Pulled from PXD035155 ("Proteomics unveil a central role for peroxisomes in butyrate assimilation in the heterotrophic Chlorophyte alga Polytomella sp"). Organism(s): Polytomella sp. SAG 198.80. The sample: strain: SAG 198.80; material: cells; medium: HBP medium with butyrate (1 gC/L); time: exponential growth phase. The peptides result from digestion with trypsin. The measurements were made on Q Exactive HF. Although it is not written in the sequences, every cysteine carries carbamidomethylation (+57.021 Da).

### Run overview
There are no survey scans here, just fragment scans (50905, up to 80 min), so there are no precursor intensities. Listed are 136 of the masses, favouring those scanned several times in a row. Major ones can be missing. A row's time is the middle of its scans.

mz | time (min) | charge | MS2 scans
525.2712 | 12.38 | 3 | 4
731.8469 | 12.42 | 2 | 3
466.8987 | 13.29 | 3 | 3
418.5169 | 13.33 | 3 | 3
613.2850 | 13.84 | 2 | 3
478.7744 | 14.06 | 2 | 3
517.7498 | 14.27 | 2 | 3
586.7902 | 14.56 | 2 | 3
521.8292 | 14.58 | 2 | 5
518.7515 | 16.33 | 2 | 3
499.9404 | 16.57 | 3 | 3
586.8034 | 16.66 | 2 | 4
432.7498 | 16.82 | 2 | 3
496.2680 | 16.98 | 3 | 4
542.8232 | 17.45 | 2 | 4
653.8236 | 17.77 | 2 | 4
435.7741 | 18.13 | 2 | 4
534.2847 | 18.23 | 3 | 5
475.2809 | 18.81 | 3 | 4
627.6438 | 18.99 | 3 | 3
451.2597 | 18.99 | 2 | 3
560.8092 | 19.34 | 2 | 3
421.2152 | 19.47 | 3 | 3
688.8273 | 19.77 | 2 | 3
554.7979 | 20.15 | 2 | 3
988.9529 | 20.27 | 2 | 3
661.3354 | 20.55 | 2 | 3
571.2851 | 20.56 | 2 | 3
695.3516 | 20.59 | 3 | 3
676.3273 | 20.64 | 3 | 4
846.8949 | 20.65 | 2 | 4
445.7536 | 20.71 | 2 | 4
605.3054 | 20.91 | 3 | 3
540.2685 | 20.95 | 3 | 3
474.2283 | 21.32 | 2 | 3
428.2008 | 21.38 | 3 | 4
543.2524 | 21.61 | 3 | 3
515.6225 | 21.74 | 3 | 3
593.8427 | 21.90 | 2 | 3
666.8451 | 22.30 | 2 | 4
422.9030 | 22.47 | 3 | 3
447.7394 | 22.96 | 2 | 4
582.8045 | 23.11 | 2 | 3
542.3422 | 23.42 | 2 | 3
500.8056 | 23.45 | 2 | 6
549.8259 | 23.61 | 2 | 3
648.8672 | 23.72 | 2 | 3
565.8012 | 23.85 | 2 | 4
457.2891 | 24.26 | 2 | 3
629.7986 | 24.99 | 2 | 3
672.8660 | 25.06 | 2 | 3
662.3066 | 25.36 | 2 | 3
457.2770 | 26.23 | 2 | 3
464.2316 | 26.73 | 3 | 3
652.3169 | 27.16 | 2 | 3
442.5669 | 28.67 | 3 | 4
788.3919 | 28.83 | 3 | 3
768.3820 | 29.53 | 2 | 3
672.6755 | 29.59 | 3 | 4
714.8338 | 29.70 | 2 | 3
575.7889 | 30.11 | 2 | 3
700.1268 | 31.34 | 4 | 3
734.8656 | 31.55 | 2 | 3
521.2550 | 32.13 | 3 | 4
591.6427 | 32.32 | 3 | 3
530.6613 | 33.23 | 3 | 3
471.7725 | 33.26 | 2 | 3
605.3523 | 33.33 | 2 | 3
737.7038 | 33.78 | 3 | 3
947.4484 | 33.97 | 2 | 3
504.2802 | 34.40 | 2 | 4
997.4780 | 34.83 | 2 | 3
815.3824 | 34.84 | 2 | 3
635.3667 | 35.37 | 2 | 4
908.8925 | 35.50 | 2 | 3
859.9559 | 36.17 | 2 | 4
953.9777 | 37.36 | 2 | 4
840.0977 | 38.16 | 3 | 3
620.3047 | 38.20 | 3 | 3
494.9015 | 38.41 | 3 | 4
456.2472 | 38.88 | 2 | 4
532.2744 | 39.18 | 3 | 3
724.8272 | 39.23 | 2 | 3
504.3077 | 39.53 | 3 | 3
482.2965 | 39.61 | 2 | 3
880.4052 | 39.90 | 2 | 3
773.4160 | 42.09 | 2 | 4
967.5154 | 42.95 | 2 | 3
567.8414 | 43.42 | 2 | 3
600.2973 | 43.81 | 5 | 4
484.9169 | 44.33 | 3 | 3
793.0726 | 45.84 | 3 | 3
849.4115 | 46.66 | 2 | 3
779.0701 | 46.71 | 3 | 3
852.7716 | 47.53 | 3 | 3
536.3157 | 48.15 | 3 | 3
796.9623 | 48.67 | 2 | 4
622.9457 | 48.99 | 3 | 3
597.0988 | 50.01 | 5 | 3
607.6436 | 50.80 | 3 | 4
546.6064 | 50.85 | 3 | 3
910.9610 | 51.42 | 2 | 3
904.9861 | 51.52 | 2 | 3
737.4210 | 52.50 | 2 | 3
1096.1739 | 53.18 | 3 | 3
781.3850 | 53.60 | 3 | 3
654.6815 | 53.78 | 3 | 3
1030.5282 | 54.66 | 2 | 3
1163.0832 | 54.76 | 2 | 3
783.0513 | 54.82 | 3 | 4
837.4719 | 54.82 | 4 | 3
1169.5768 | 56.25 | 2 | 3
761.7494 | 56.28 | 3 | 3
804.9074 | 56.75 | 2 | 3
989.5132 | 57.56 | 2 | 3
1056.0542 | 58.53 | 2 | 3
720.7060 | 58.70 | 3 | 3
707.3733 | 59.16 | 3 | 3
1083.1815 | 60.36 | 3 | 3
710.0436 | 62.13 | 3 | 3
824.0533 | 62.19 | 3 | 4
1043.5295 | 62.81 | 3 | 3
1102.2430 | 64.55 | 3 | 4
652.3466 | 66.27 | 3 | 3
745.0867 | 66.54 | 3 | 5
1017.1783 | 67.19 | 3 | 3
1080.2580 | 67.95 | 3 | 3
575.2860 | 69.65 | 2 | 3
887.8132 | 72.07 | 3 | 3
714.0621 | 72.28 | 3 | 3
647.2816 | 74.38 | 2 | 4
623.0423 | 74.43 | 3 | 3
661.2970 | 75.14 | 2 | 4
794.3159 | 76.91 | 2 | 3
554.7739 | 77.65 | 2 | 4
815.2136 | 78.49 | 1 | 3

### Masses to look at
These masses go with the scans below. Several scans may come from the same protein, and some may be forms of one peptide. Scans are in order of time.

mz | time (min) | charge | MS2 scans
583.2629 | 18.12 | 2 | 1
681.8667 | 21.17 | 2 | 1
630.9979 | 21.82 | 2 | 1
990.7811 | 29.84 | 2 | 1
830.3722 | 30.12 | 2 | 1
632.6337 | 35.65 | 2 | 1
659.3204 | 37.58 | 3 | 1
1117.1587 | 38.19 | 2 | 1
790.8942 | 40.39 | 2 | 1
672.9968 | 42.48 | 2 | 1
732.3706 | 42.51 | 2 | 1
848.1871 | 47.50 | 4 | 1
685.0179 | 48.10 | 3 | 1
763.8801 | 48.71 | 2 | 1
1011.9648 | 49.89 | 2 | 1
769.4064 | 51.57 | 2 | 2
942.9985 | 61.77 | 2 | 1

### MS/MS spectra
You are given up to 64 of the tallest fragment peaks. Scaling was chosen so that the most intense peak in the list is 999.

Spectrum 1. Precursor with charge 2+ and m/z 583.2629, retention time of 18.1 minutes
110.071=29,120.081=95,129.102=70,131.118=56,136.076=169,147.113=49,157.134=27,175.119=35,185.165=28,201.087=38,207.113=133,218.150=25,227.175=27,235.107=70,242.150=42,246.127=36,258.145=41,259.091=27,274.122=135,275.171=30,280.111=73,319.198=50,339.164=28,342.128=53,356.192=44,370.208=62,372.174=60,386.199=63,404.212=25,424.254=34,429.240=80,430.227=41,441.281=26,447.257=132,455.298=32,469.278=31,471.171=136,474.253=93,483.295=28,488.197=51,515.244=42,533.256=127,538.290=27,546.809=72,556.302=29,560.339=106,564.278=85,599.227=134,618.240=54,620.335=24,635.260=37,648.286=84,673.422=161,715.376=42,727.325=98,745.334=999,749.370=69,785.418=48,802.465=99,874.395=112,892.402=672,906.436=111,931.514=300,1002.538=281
Peaks accounted for:
- y1, 147.113
- y2, 275.171
- y3, 404.212
- y4, 533.256
- y5, 648.286
- y6, 745.334
- y7, 892.402
- b2, 274.122
- y1-H2O, 129.102
- y2-NH3, 258.145
- y3-H2O, 386.199
- y4-H2O, 515.244
- y6-H2O, 727.325
- y7-H2O, 874.395
- a2, 246.127
- int(EE), 259.091
- int(PDE), 342.128
- int(PDEE), 471.171
- int(PDEEQ), 599.227
- imm(F), 120.081
Proposed peptide: LCFPDEEQK
Chance of being right: 99%
Protein: isoleucine--tRNA ligase (PPAR00522_LOCUS6755, A0A7S0YDE2, Polytomella parva)

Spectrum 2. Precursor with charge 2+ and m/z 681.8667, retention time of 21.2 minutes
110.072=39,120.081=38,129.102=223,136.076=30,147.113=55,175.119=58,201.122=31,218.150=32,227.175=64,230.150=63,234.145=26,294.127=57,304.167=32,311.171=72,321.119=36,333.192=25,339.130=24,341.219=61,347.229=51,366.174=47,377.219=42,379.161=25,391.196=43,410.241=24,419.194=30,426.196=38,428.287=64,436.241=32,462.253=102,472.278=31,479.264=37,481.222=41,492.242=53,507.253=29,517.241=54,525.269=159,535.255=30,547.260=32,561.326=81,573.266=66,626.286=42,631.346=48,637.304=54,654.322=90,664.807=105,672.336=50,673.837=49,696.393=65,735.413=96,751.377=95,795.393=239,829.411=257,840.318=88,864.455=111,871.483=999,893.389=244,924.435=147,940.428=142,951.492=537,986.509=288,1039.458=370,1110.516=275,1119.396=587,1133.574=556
Peaks accounted for:
- y1, 147.113
- y2, 234.145
- y3, 347.229
- y4, 462.253
- y5, 561.326
- y8, 871.483
- y8 2+, 436.241
- y9, 986.509
- y10, 1133.574
- y11 2+, 631.346
- b2, 230.150
- b3, 377.219
- b4, 492.242
- y1-H2O, 129.102
- int(PNV), 311.171
- int(KFD), 391.196
- int(PNVV), 410.241
- int(DPNV), 426.196
- int(PNVVD), 525.269
- imm(F), 120.081
Proposed peptide: TKFDPNVVDLSK
Chance of being right: 99%
Protein: isoleucine--tRNA ligase (PPAR00522_LOCUS6755, A0A7S0YDE2, Polytomella parva)

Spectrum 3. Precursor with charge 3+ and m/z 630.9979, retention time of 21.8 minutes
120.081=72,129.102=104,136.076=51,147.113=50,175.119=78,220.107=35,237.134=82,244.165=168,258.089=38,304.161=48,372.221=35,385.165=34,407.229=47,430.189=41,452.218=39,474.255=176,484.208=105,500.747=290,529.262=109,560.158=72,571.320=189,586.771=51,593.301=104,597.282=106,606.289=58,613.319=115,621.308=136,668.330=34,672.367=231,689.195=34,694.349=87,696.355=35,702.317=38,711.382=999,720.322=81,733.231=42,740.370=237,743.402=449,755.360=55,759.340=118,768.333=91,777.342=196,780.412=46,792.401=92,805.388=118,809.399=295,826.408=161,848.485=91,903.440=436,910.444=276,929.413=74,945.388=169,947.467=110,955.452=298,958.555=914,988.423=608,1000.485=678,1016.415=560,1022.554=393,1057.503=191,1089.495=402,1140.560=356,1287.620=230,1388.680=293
Peaks accounted for:
- y1, 175.119
- y5, 711.382
- y6, 826.408
- y7, 955.452
- y9, 1140.560
- y10, 1287.620
- y11, 1388.680
- y5-NH3, 694.349
- int(GKED), 430.189
- imm(F), 120.081
- imm(Y), 136.076
Proposed peptide: KTTGITFGKEDPIYYR at M+2
Chance of being right: 90%
Protein: isoleucine--tRNA ligase (PPAR00522_LOCUS6755, A0A7S0YDE2, Polytomella parva)

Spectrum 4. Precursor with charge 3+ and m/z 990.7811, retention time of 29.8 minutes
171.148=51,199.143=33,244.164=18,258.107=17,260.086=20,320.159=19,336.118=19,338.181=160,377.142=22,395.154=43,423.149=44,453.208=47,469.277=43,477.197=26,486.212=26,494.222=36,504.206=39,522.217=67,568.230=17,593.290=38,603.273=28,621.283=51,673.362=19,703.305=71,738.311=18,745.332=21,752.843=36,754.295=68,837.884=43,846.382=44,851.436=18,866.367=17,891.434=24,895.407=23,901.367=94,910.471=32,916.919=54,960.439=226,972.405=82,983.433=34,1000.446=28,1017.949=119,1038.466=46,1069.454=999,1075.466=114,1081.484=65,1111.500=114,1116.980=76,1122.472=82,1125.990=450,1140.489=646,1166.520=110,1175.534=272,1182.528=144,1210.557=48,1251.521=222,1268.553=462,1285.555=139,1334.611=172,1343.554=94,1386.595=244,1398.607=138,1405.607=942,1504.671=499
Peaks accounted for:
- y2, 338.181
- y3, 453.208
- y4, 568.230
- y6, 754.295
- y7, 901.367
- y8, 972.405
- y9, 1069.454
- y10, 1140.489
- y11, 1268.553
- y12, 1405.607
- y12 2+, 703.305
- y13, 1504.671
- y13 2+, 752.843
- y15 2+, 837.884
- y17 2+, 916.919
- y18 2+, 960.439
- y19 2+, 1017.949
- y20 2+, 1075.466
- y21 2+, 1125.990
- y22 2+, 1175.534
- y24 2+, 1285.555
- y26 2+, 1386.595
- b2, 199.143
- b6, 621.283
- b27 2+, 1398.607
- y10-H2O, 1122.472
- y11-NH3, 1251.521
- y21-H2O 2+, 1116.980
- y22-H2O 2+, 1166.520
- b6-H2O, 603.273
- a2, 171.148
- a6, 593.290
- int(SDG), 260.086
- int(GYV), 320.159
- int(DGY), 336.118
- int(SDGY), 423.149
Proposed peptide: VVSDGYVTDDSGTGIVHQAPAFGEDDYR
Chance of being right: 99%
Protein: isoleucine--tRNA ligase (PPAR00522_LOCUS6755, A0A7S0YDE2, Polytomella parva)

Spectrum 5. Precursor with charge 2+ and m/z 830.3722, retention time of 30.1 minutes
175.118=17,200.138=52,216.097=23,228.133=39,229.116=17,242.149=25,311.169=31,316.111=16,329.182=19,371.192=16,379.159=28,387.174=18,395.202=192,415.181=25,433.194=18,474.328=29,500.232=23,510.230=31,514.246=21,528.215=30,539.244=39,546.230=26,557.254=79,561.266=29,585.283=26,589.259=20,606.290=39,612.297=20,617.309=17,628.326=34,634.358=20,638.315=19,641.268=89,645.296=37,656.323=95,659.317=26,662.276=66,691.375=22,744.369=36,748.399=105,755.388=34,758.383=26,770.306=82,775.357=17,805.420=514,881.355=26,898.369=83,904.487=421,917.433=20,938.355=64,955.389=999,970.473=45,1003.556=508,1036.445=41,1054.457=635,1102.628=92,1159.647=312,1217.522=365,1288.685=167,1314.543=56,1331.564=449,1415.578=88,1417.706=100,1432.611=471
Peaks accounted for:
- y1, 175.118
- y3, 395.202
- y4, 510.230
- y5, 641.268
- y6, 770.306
- y7, 898.369
- y8, 955.389
- y9, 1054.457
- y10, 1217.522
- y11, 1331.564
- y12, 1432.611
- b2, 228.133
- b3, 329.182
- b5, 606.290
- y9-H2O, 1036.445
- y11-NH3, 1314.543
- y12-NH3, 1415.578
- b3-H2O, 311.169
- b5-NH3, 589.259
- b7-H2O, 744.369
- a2, 200.138
- int(TN), 216.097
- int(TNY), 379.159
Proposed peptide: NLTNYVGQEMDGYR
Chance of being right: 99%
Protein: isoleucine--tRNA ligase (PPAR00522_LOCUS6755, A0A7S0YDE2, Polytomella parva)
Probably mixed in: AAVEEGVVVGGGCTLLK [z=2] - b3 242.149, b4 371.192, y4 474.328, b5 500.232, b6 557.254, y5 634.358, b7 656.323, y6 691.375, y7 748.399, b8 755.388, y8 805.420, y9 904.487, y10 1003.556, y11 1102.628, y12 1159.647, y13 1288.685

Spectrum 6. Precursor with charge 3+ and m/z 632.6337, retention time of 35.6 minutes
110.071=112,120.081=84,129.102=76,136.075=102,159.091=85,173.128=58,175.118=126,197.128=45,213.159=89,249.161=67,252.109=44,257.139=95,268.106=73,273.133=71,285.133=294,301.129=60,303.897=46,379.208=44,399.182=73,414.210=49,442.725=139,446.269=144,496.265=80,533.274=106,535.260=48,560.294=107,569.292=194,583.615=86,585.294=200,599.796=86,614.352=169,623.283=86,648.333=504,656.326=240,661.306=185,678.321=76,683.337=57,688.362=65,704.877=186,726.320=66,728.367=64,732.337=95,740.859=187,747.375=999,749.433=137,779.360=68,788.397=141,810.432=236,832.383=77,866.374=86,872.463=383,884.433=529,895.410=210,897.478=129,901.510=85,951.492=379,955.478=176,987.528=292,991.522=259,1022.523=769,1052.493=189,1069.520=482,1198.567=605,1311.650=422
Peaks accounted for:
- y1, 175.118
- y4, 446.269
- y6, 747.375
- y7, 884.433
- y7 2+, 442.725
- y8, 955.478
- y9, 1069.520
- y9 2+, 535.260
- y10, 1198.567
- y10 2+, 599.796
- y11, 1311.650
- y11 2+, 656.326
- y14 3+, 583.615
- b2, 285.133
- b3, 399.182
- y5-H2O, 614.352
- y9-NH3, 1052.493
- y12-NH3 2+, 740.859
- a2, 257.139
- int(HN), 252.109
- int(NW-CO), 273.133
- int(NW), 301.129
- imm(H), 110.071
- imm(F), 120.081
- imm(W), 159.091
Proposed peptide: FHNWLENAHDWAISR
Chance of being right: 99%
Protein: isoleucine--tRNA ligase (PPAR00522_LOCUS6755, A0A7S0YDE2, Polytomella parva)

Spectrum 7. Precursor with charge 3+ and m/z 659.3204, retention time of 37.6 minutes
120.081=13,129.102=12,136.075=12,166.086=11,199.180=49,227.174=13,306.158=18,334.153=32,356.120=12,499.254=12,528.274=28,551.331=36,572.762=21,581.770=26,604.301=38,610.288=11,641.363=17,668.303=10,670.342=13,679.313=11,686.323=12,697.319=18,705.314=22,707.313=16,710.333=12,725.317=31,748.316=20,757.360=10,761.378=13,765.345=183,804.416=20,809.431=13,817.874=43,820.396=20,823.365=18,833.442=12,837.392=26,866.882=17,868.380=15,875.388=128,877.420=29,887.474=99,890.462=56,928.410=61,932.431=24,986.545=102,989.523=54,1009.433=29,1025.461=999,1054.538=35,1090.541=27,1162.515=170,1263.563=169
Peaks accounted for:
- y5, 765.345
- y6, 928.410
- y7, 1025.461
- y8, 1162.515
- y8 2+, 581.770
- y9, 1263.563
- y13 2+, 817.874
- y14 2+, 875.388
- b2, 227.174
- y5-NH3, 748.316
- y14-NH3 2+, 866.882
- a2, 199.180
- imm(F), 120.081
- imm(Y), 136.075
Proposed peptide: LIDNGSITHPYPFCWR
Chance of being right: 99%
Protein: isoleucine--tRNA ligase (PPAR00522_LOCUS6755, A0A7S0YDE2, Polytomella parva)

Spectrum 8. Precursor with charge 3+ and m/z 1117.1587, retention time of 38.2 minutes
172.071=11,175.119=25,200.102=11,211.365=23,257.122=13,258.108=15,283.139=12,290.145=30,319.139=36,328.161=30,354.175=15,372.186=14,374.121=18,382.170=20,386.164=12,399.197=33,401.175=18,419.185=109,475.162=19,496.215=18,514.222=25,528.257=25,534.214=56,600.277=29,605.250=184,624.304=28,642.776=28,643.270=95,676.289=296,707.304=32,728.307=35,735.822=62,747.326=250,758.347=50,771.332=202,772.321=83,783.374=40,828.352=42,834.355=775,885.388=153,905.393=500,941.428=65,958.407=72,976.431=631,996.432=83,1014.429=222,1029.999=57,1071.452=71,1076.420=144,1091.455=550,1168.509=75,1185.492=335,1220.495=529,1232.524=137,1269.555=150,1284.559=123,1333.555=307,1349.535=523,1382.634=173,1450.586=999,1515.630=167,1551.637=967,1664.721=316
Peaks accounted for:
- y1, 175.119
- y2, 290.145
- y3, 419.185
- y4, 534.214
- y5, 605.250
- y6, 676.289
- y7, 747.326
- y8, 834.355
- y9, 905.393
- y10, 976.431
- y11, 1091.455
- y12, 1220.495
- y13, 1349.535
- y14, 1450.586
- y15, 1551.637
- y16, 1664.721
- b3, 200.102
- b4, 257.122
- b5, 328.161
- b6, 399.197
- b7, 514.222
- b8, 643.270
- b10, 885.388
- b11, 1014.429
- b12, 1071.452
- b14, 1185.492
- b15, 1284.559
- y3-H2O, 401.175
- y10-H2O, 958.407
- b7-H2O, 496.215
- b11-H2O, 996.432
- int(GGG), 172.071
- int(AAD), 258.108
- int(DEE), 374.121
- int(TEED), 475.162
Proposed peptide: GAAGAADEELEGGGVEGAAALTTEEDAASAAADEDR at M+2
Chance of being right: 99%
Protein: isoleucine--tRNA ligase (PPAR00522_LOCUS6755, A0A7S0YDE2, Polytomella parva)

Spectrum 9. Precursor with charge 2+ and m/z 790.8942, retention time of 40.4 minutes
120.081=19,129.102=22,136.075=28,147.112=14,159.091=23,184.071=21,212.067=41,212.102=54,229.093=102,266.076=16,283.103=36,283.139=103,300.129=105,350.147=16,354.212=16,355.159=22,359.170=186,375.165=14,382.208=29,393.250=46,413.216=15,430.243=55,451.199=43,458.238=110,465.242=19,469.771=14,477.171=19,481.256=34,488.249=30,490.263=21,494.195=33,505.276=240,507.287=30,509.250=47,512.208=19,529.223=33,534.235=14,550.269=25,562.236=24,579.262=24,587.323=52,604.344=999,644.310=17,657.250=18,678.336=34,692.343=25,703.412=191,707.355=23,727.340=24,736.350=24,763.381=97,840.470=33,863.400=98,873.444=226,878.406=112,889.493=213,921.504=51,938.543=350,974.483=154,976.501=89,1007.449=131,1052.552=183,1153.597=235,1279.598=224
Peaks accounted for:
- y1, 147.112
- y3, 393.250
- y4, 507.287
- y5, 604.344
- y6, 703.412
- y7, 889.493
- y8, 1052.552
- y9, 1153.597
- b2, 229.093
- b3, 300.129
- y1-H2O, 129.102
- y4-NH3, 490.263
- y5-NH3, 587.323
- b2-NH3, 212.067
- b3-NH3, 283.103
- b5-NH3, 512.208
- int(PN), 212.102
- int(YW), 350.147
- int(PNF), 359.170
- int(TYW), 451.199
- int(VPNF), 458.238
- imm(F), 120.081
- imm(Y), 136.075
- imm(W), 159.091
Proposed peptide: NNAQTYWVPNFVK
Chance of being right: 99%
Protein: isoleucine--tRNA ligase (PPAR00522_LOCUS6755, A0A7S0YDE2, Polytomella parva)

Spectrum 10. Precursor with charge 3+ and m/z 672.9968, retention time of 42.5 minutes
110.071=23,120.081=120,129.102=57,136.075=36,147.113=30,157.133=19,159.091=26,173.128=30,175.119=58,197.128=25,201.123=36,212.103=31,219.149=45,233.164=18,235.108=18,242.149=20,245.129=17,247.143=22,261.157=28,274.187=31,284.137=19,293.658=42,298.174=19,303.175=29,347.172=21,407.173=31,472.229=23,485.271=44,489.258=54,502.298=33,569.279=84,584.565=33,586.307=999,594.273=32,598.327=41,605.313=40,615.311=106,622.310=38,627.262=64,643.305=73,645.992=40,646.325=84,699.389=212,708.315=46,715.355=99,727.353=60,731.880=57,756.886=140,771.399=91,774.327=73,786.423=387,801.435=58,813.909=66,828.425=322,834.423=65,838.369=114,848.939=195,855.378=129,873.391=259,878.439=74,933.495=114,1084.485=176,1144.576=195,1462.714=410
Peaks accounted for:
- y1, 175.119
- y2, 303.175
- y3, 489.258
- y3 2+, 245.129
- y4, 586.307
- y4 2+, 293.658
- y5, 699.389
- y6, 786.423
- y7, 933.495
- y9, 1144.576
- b2, 247.143
- b3, 407.173
- b5, 643.305
- b7, 873.391
- b9, 1084.485
- y3-NH3, 472.229
- y4-NH3, 569.279
- b7-H2O, 855.378
- a2, 219.149
- int(SL-CO), 173.128
- int(SL), 201.123
- int(PN), 212.103
- int(FS), 235.108
- int(PW), 284.137
- int(SLP), 298.174
- imm(H), 110.071
- imm(F), 120.081
- imm(W), 159.091
Proposed peptide: VFCVHTEPNFSLPWQR
Chance of being right: 99%
Protein: Protease Do-like PDZ domain-containing protein (PPAR00522_LOCUS5740, A0A7S0YCR3, Polytomella parva)

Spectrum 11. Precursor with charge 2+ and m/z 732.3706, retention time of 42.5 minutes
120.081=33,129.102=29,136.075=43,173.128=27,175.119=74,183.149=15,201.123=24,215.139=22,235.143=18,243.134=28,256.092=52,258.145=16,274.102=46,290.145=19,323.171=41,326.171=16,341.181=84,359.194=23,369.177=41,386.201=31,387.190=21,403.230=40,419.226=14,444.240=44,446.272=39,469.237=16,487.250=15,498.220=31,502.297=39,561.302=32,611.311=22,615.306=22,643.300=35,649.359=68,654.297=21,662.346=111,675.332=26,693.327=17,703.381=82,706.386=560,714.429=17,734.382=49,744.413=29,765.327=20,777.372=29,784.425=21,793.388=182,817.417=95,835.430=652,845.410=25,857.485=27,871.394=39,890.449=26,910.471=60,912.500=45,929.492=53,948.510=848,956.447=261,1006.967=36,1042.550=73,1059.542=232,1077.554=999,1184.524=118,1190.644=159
Peaks accounted for:
- y1, 175.119
- y2, 290.145
- y3, 403.230
- y4, 502.297
- y5, 649.359
- y6, 706.386
- y7, 835.430
- y8, 948.510
- y9, 1077.554
- y10, 1190.644
- b3, 274.102
- b4, 387.190
- y3-NH3, 386.201
- y7-H2O, 817.417
- y9-H2O, 1059.542
- b3-H2O, 256.092
- b4-H2O, 369.177
- b5-H2O, 498.220
- a4, 359.194
- int(SI-CO), 173.128
- int(SI), 201.123
- int(IE-CO), 215.139
- int(IE), 243.134
- int(GSI), 258.145
- imm(F), 120.081
Proposed peptide: EGSIELEGFVIDR
Chance of being right: 99%
Protein: isoleucine--tRNA ligase (PPAR00522_LOCUS6755, A0A7S0YDE2, Polytomella parva)

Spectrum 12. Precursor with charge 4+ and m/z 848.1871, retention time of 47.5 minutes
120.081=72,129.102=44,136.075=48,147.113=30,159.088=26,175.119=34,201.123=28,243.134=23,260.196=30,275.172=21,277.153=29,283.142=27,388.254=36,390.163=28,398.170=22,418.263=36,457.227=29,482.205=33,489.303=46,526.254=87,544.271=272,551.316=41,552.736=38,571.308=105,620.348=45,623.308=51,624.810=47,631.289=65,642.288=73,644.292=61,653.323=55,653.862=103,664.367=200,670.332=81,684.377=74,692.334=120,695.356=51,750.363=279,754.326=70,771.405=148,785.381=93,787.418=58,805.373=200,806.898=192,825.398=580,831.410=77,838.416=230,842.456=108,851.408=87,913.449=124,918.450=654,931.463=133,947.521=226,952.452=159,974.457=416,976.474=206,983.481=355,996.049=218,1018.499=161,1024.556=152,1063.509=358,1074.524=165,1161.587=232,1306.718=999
Peaks accounted for:
- y1, 147.113
- y2, 260.196
- y4, 418.263
- y5, 489.303
- y12, 1306.718
- y12 2+, 653.862
- b7, 805.373
- b8, 918.450
- y1-H2O, 129.102
- y4-NH3 2+, 201.123
- int(PEY), 390.163
- imm(F), 120.081
- imm(Y), 136.075
Proposed peptide: TEGKPEYIFYDGPPFATGLPHYGHILAGTLK
Chance of being right: 60%
Protein: isoleucine--tRNA ligase (PPAR00522_LOCUS6755, A0A7S0YDE2, Polytomella parva), if the peptide is right

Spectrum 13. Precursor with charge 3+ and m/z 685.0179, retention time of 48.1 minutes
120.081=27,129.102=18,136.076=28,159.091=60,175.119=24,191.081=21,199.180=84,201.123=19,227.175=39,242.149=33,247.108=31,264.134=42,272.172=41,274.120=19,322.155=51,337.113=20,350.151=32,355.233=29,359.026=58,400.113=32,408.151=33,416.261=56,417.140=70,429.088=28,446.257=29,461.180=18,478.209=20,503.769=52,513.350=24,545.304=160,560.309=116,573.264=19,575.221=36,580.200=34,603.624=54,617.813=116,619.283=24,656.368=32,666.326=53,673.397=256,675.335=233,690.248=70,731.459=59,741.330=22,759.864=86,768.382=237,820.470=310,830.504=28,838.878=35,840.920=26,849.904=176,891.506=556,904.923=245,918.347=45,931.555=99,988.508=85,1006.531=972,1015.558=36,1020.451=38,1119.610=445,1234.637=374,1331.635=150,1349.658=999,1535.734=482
Peaks accounted for:
- y1, 175.119
- y3, 416.261
- y4, 545.304
- y5, 673.397
- y6, 820.470
- y7, 891.506
- y7 2+, 446.257
- y8, 1006.531
- y8 2+, 503.769
- y9, 1119.610
- y9 2+, 560.309
- y10, 1234.637
- y10 2+, 617.813
- y11, 1349.658
- y11 2+, 675.335
- y12, 1535.734
- y12 2+, 768.382
- y13 2+, 849.904
- b2, 227.175
- b3, 355.233
- y5-NH3, 656.368
- y8-H2O, 988.508
- y11-H2O, 1331.635
- y11-H2O 2+, 666.326
- y12-NH3 2+, 759.864
- y14-H2O 2+, 904.923
- a2, 199.180
- int(LQ), 242.149
- int(YW-CO), 322.155
- int(YW), 350.151
- int(WDD), 417.140
- int(QYW), 478.209
- int(YWDD), 580.200
- imm(F), 120.081
- imm(Y), 136.076
- imm(W), 159.091
Proposed peptide: ILQYWDDIDAFKEQLR
Chance of being right: 99%
Protein: isoleucine--tRNA ligase (PPAR00522_LOCUS6755, A0A7S0YDE2, Polytomella parva)

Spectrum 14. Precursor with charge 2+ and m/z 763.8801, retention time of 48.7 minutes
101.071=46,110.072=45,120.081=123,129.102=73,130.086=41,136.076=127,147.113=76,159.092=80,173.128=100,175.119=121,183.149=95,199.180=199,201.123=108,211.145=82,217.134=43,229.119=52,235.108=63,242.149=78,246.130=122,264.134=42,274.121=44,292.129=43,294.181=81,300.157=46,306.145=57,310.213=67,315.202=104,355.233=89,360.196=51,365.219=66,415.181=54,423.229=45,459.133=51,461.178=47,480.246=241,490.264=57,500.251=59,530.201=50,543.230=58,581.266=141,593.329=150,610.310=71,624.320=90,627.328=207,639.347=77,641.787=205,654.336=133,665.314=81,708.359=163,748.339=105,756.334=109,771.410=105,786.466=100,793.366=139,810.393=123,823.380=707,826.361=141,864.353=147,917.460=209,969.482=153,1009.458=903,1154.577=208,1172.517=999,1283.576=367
Relative to scan 13, the neutral mass is about 526.29 Da lighter. Shared peaks include scan 13's b3. Moved by the same mass: scan 13's y5 to 147.113 (y1 here), y6 to 294.181 (y2 here), y7 to 365.219 (y3 here), y8 to 480.246 (y4 here), y9 to 593.329 (y5 here).
Peaks accounted for:
- y1, 147.113
- y2, 294.181
- y3, 365.219
- y4, 480.246
- y5, 593.329
- y6, 708.359
- y7, 823.380
- y8, 1009.458
- y9, 1172.517
- b3, 355.233
- y1-H2O, 129.102
- y1-NH3, 130.086
- y10-H2O 2+, 641.787
- a2, 199.180
- int(DI-CO), 201.123
- int(DI), 229.119
- int(LQ), 242.149
- int(QY-CO), 264.134
- int(QY), 292.129
- int(IDA), 300.157
- int(DIDA), 415.181
- imm(Q), 101.071
- imm(F), 120.081
- imm(Y), 136.076
- imm(W), 159.092
Proposed peptide: ILQYWDDIDAFK
Chance of being right: 99%
Protein: isoleucine--tRNA ligase (PPAR00522_LOCUS6755, A0A7S0YDE2, Polytomella parva)

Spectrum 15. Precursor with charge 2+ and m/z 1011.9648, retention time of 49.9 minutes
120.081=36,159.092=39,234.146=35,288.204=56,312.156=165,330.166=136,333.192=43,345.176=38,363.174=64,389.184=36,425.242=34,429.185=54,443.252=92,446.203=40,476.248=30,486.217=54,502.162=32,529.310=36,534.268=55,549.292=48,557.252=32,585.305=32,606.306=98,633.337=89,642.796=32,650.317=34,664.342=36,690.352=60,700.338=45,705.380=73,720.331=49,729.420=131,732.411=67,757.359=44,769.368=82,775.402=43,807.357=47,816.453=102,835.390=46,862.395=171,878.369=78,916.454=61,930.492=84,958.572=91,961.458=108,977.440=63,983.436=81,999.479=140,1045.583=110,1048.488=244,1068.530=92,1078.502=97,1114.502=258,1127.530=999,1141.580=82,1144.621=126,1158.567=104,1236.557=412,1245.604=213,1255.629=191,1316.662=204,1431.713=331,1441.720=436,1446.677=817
Peaks accounted for:
- y2, 288.204
- y4, 534.268
- y5, 633.337
- y6, 732.411
- y8, 958.572
- y10, 1144.621
- y12, 1316.662
- y13, 1431.713
- b4-H2O, 502.162
Proposed peptide: EQM[Oxidation]DADGDGELLVVMDLR at M+1
Chance of being right: 85%
Protein: isoleucine--tRNA ligase (PPAR00522_LOCUS6755, A0A7S0YDE2, Polytomella parva)

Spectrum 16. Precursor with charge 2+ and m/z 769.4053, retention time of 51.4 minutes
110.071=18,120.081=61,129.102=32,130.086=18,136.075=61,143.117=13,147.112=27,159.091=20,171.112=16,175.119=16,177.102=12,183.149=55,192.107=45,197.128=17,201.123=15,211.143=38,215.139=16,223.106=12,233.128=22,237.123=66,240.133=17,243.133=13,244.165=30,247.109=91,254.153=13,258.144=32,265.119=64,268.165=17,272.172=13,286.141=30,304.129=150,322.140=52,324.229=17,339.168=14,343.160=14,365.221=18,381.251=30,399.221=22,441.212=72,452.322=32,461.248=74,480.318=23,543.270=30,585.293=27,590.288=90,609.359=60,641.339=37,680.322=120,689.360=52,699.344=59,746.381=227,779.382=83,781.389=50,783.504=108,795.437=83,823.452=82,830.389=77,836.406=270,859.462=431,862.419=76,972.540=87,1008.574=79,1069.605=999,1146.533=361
Peaks accounted for:
- y1, 147.112
- y3, 461.248
- y4, 590.288
- y5, 689.360
- y6, 746.381
- y7, 859.462
- y8, 972.540
- y9, 1069.605
- b2, 265.119
- b3, 322.140
- y1-H2O, 129.102
- y1-NH3, 130.086
- y2-NH3, 258.144
- b2-H2O, 247.109
- b3-H2O, 304.129
- a2, 237.123
- int(LG-CO), 143.117
- int(LG), 171.112
- int(PI-CO), 183.149
- int(PI), 211.143
- int(GVE), 286.141
- int(PIL), 324.229
- int(PILG), 381.251
- int(LGVE), 399.221
- int(PILGV), 480.318
- int(PILGVE), 609.359
- imm(F), 120.081
- imm(Y), 136.075
- imm(W), 159.091
Proposed peptide: YTGFPILGVEWQK
Chance of being right: 99%
Protein: Protease Do-like PDZ domain-containing protein (PPAR00522_LOCUS5740, A0A7S0YCR3, Polytomella parva)

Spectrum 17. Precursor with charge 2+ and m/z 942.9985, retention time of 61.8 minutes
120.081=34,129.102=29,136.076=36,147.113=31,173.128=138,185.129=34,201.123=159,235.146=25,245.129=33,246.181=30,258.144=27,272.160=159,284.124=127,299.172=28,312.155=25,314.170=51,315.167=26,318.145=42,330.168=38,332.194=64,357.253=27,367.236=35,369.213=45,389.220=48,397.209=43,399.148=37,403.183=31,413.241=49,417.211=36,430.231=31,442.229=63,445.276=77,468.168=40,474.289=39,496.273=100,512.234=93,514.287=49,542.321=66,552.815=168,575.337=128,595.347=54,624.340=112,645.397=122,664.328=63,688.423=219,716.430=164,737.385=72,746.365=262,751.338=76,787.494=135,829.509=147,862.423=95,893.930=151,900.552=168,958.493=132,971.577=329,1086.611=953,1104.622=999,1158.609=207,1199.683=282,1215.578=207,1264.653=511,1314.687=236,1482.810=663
Peaks accounted for:
- y1, 147.113
- y4, 332.194
- y5, 445.276
- y7, 645.397
- y8, 716.430
- y9, 829.509
- y10, 900.552
- y11, 971.577
- y12, 1086.611
- y13, 1199.683
- y16, 1482.810
- b2, 201.123
- b4, 403.183
- y1-H2O, 129.102
- y3-NH3, 258.144
- y4-NH3, 315.167
- a2, 173.128
- int(LAS), 272.160
- int(DPA), 284.124
- int(LGGA), 299.172
- int(PADI), 397.209
- int(DPAD), 399.148
- int(PADID), 512.234
Proposed peptide: VTSDPADIDAALASILGGAK
Chance of being right: 99%
Protein: Protease Do-like PDZ domain-containing protein (PPAR00522_LOCUS5740, A0A7S0YCR3, Polytomella parva)

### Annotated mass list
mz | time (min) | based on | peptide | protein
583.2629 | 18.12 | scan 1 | LCFPDEEQK | isoleucine--tRNA ligase (A0A7S0YDE2)
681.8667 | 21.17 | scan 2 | TKFDPNVVDLSK | isoleucine--tRNA ligase (A0A7S0YDE2)
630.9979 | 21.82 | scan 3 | KTTGITFGKEDPIYYR at M+2 | isoleucine--tRNA ligase (A0A7S0YDE2)
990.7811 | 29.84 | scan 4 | VVSDGYVTDDSGTGIVHQAPAFGEDDYR | isoleucine--tRNA ligase (A0A7S0YDE2)
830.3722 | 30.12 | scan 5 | NLTNYVGQEMDGYR | isoleucine--tRNA ligase (A0A7S0YDE2)
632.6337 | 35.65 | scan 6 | FHNWLENAHDWAISR | isoleucine--tRNA ligase (A0A7S0YDE2)
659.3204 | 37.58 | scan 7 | LIDNGSITHPYPFCWR | isoleucine--tRNA ligase (A0A7S0YDE2)
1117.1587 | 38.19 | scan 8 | GAAGAADEELEGGGVEGAAALTTEEDAASAAADEDR at M+2 | isoleucine--tRNA ligase (A0A7S0YDE2)
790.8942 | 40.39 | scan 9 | NNAQTYWVPNFVK | isoleucine--tRNA ligase (A0A7S0YDE2)
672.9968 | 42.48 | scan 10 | VFCVHTEPNFSLPWQR | Protease Do-like PDZ domain-containing protein (A0A7S0YCR3)
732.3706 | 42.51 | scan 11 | EGSIELEGFVIDR | isoleucine--tRNA ligase (A0A7S0YDE2)
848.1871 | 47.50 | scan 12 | TEGKPEYIFYDGPPFATGLPHYGHILAGTLK (uncertain) | isoleucine--tRNA ligase (A0A7S0YDE2), if the peptide is right
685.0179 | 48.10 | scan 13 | ILQYWDDIDAFKEQLR | isoleucine--tRNA ligase (A0A7S0YDE2)
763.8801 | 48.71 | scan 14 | ILQYWDDIDAFK | isoleucine--tRNA ligase (A0A7S0YDE2)
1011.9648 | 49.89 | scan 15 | EQM[Oxidation]DADGDGELLVVMDLR at M+1 | isoleucine--tRNA ligase (A0A7S0YDE2)
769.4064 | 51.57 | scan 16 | YTGFPILGVEWQK | Protease Do-like PDZ domain-containing protein (A0A7S0YCR3)
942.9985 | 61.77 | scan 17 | VTSDPADIDAALASILGGAK | Protease Do-like PDZ domain-containing protein (A0A7S0YCR3)

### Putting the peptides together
- Scans 1, 2, 3, 4, 5, 6, 7, 8, 9, 11, 13, 14 and 15: 13 peptides of isoleucine--tRNA ligase (PPAR00522_LOCUS6755, A0A7S0YDE2, Polytomella parva). These scans cover residues 102-126, 418-445, 498-513, 540-552, 556-570, 787-798, 813-826, 857-892, 1067-1079, 1097-1114 and 1137-1152 of its 1223 residues. Scan 12 may belong here too.
- Scans 10, 16 and 17: 3 peptides of Protease Do-like PDZ domain-containing protein (PPAR00522_LOCUS5740, A0A7S0YCR3, Polytomella parva). These scans cover residues 86-105, 131-146 and 327-339 of its 571 residues.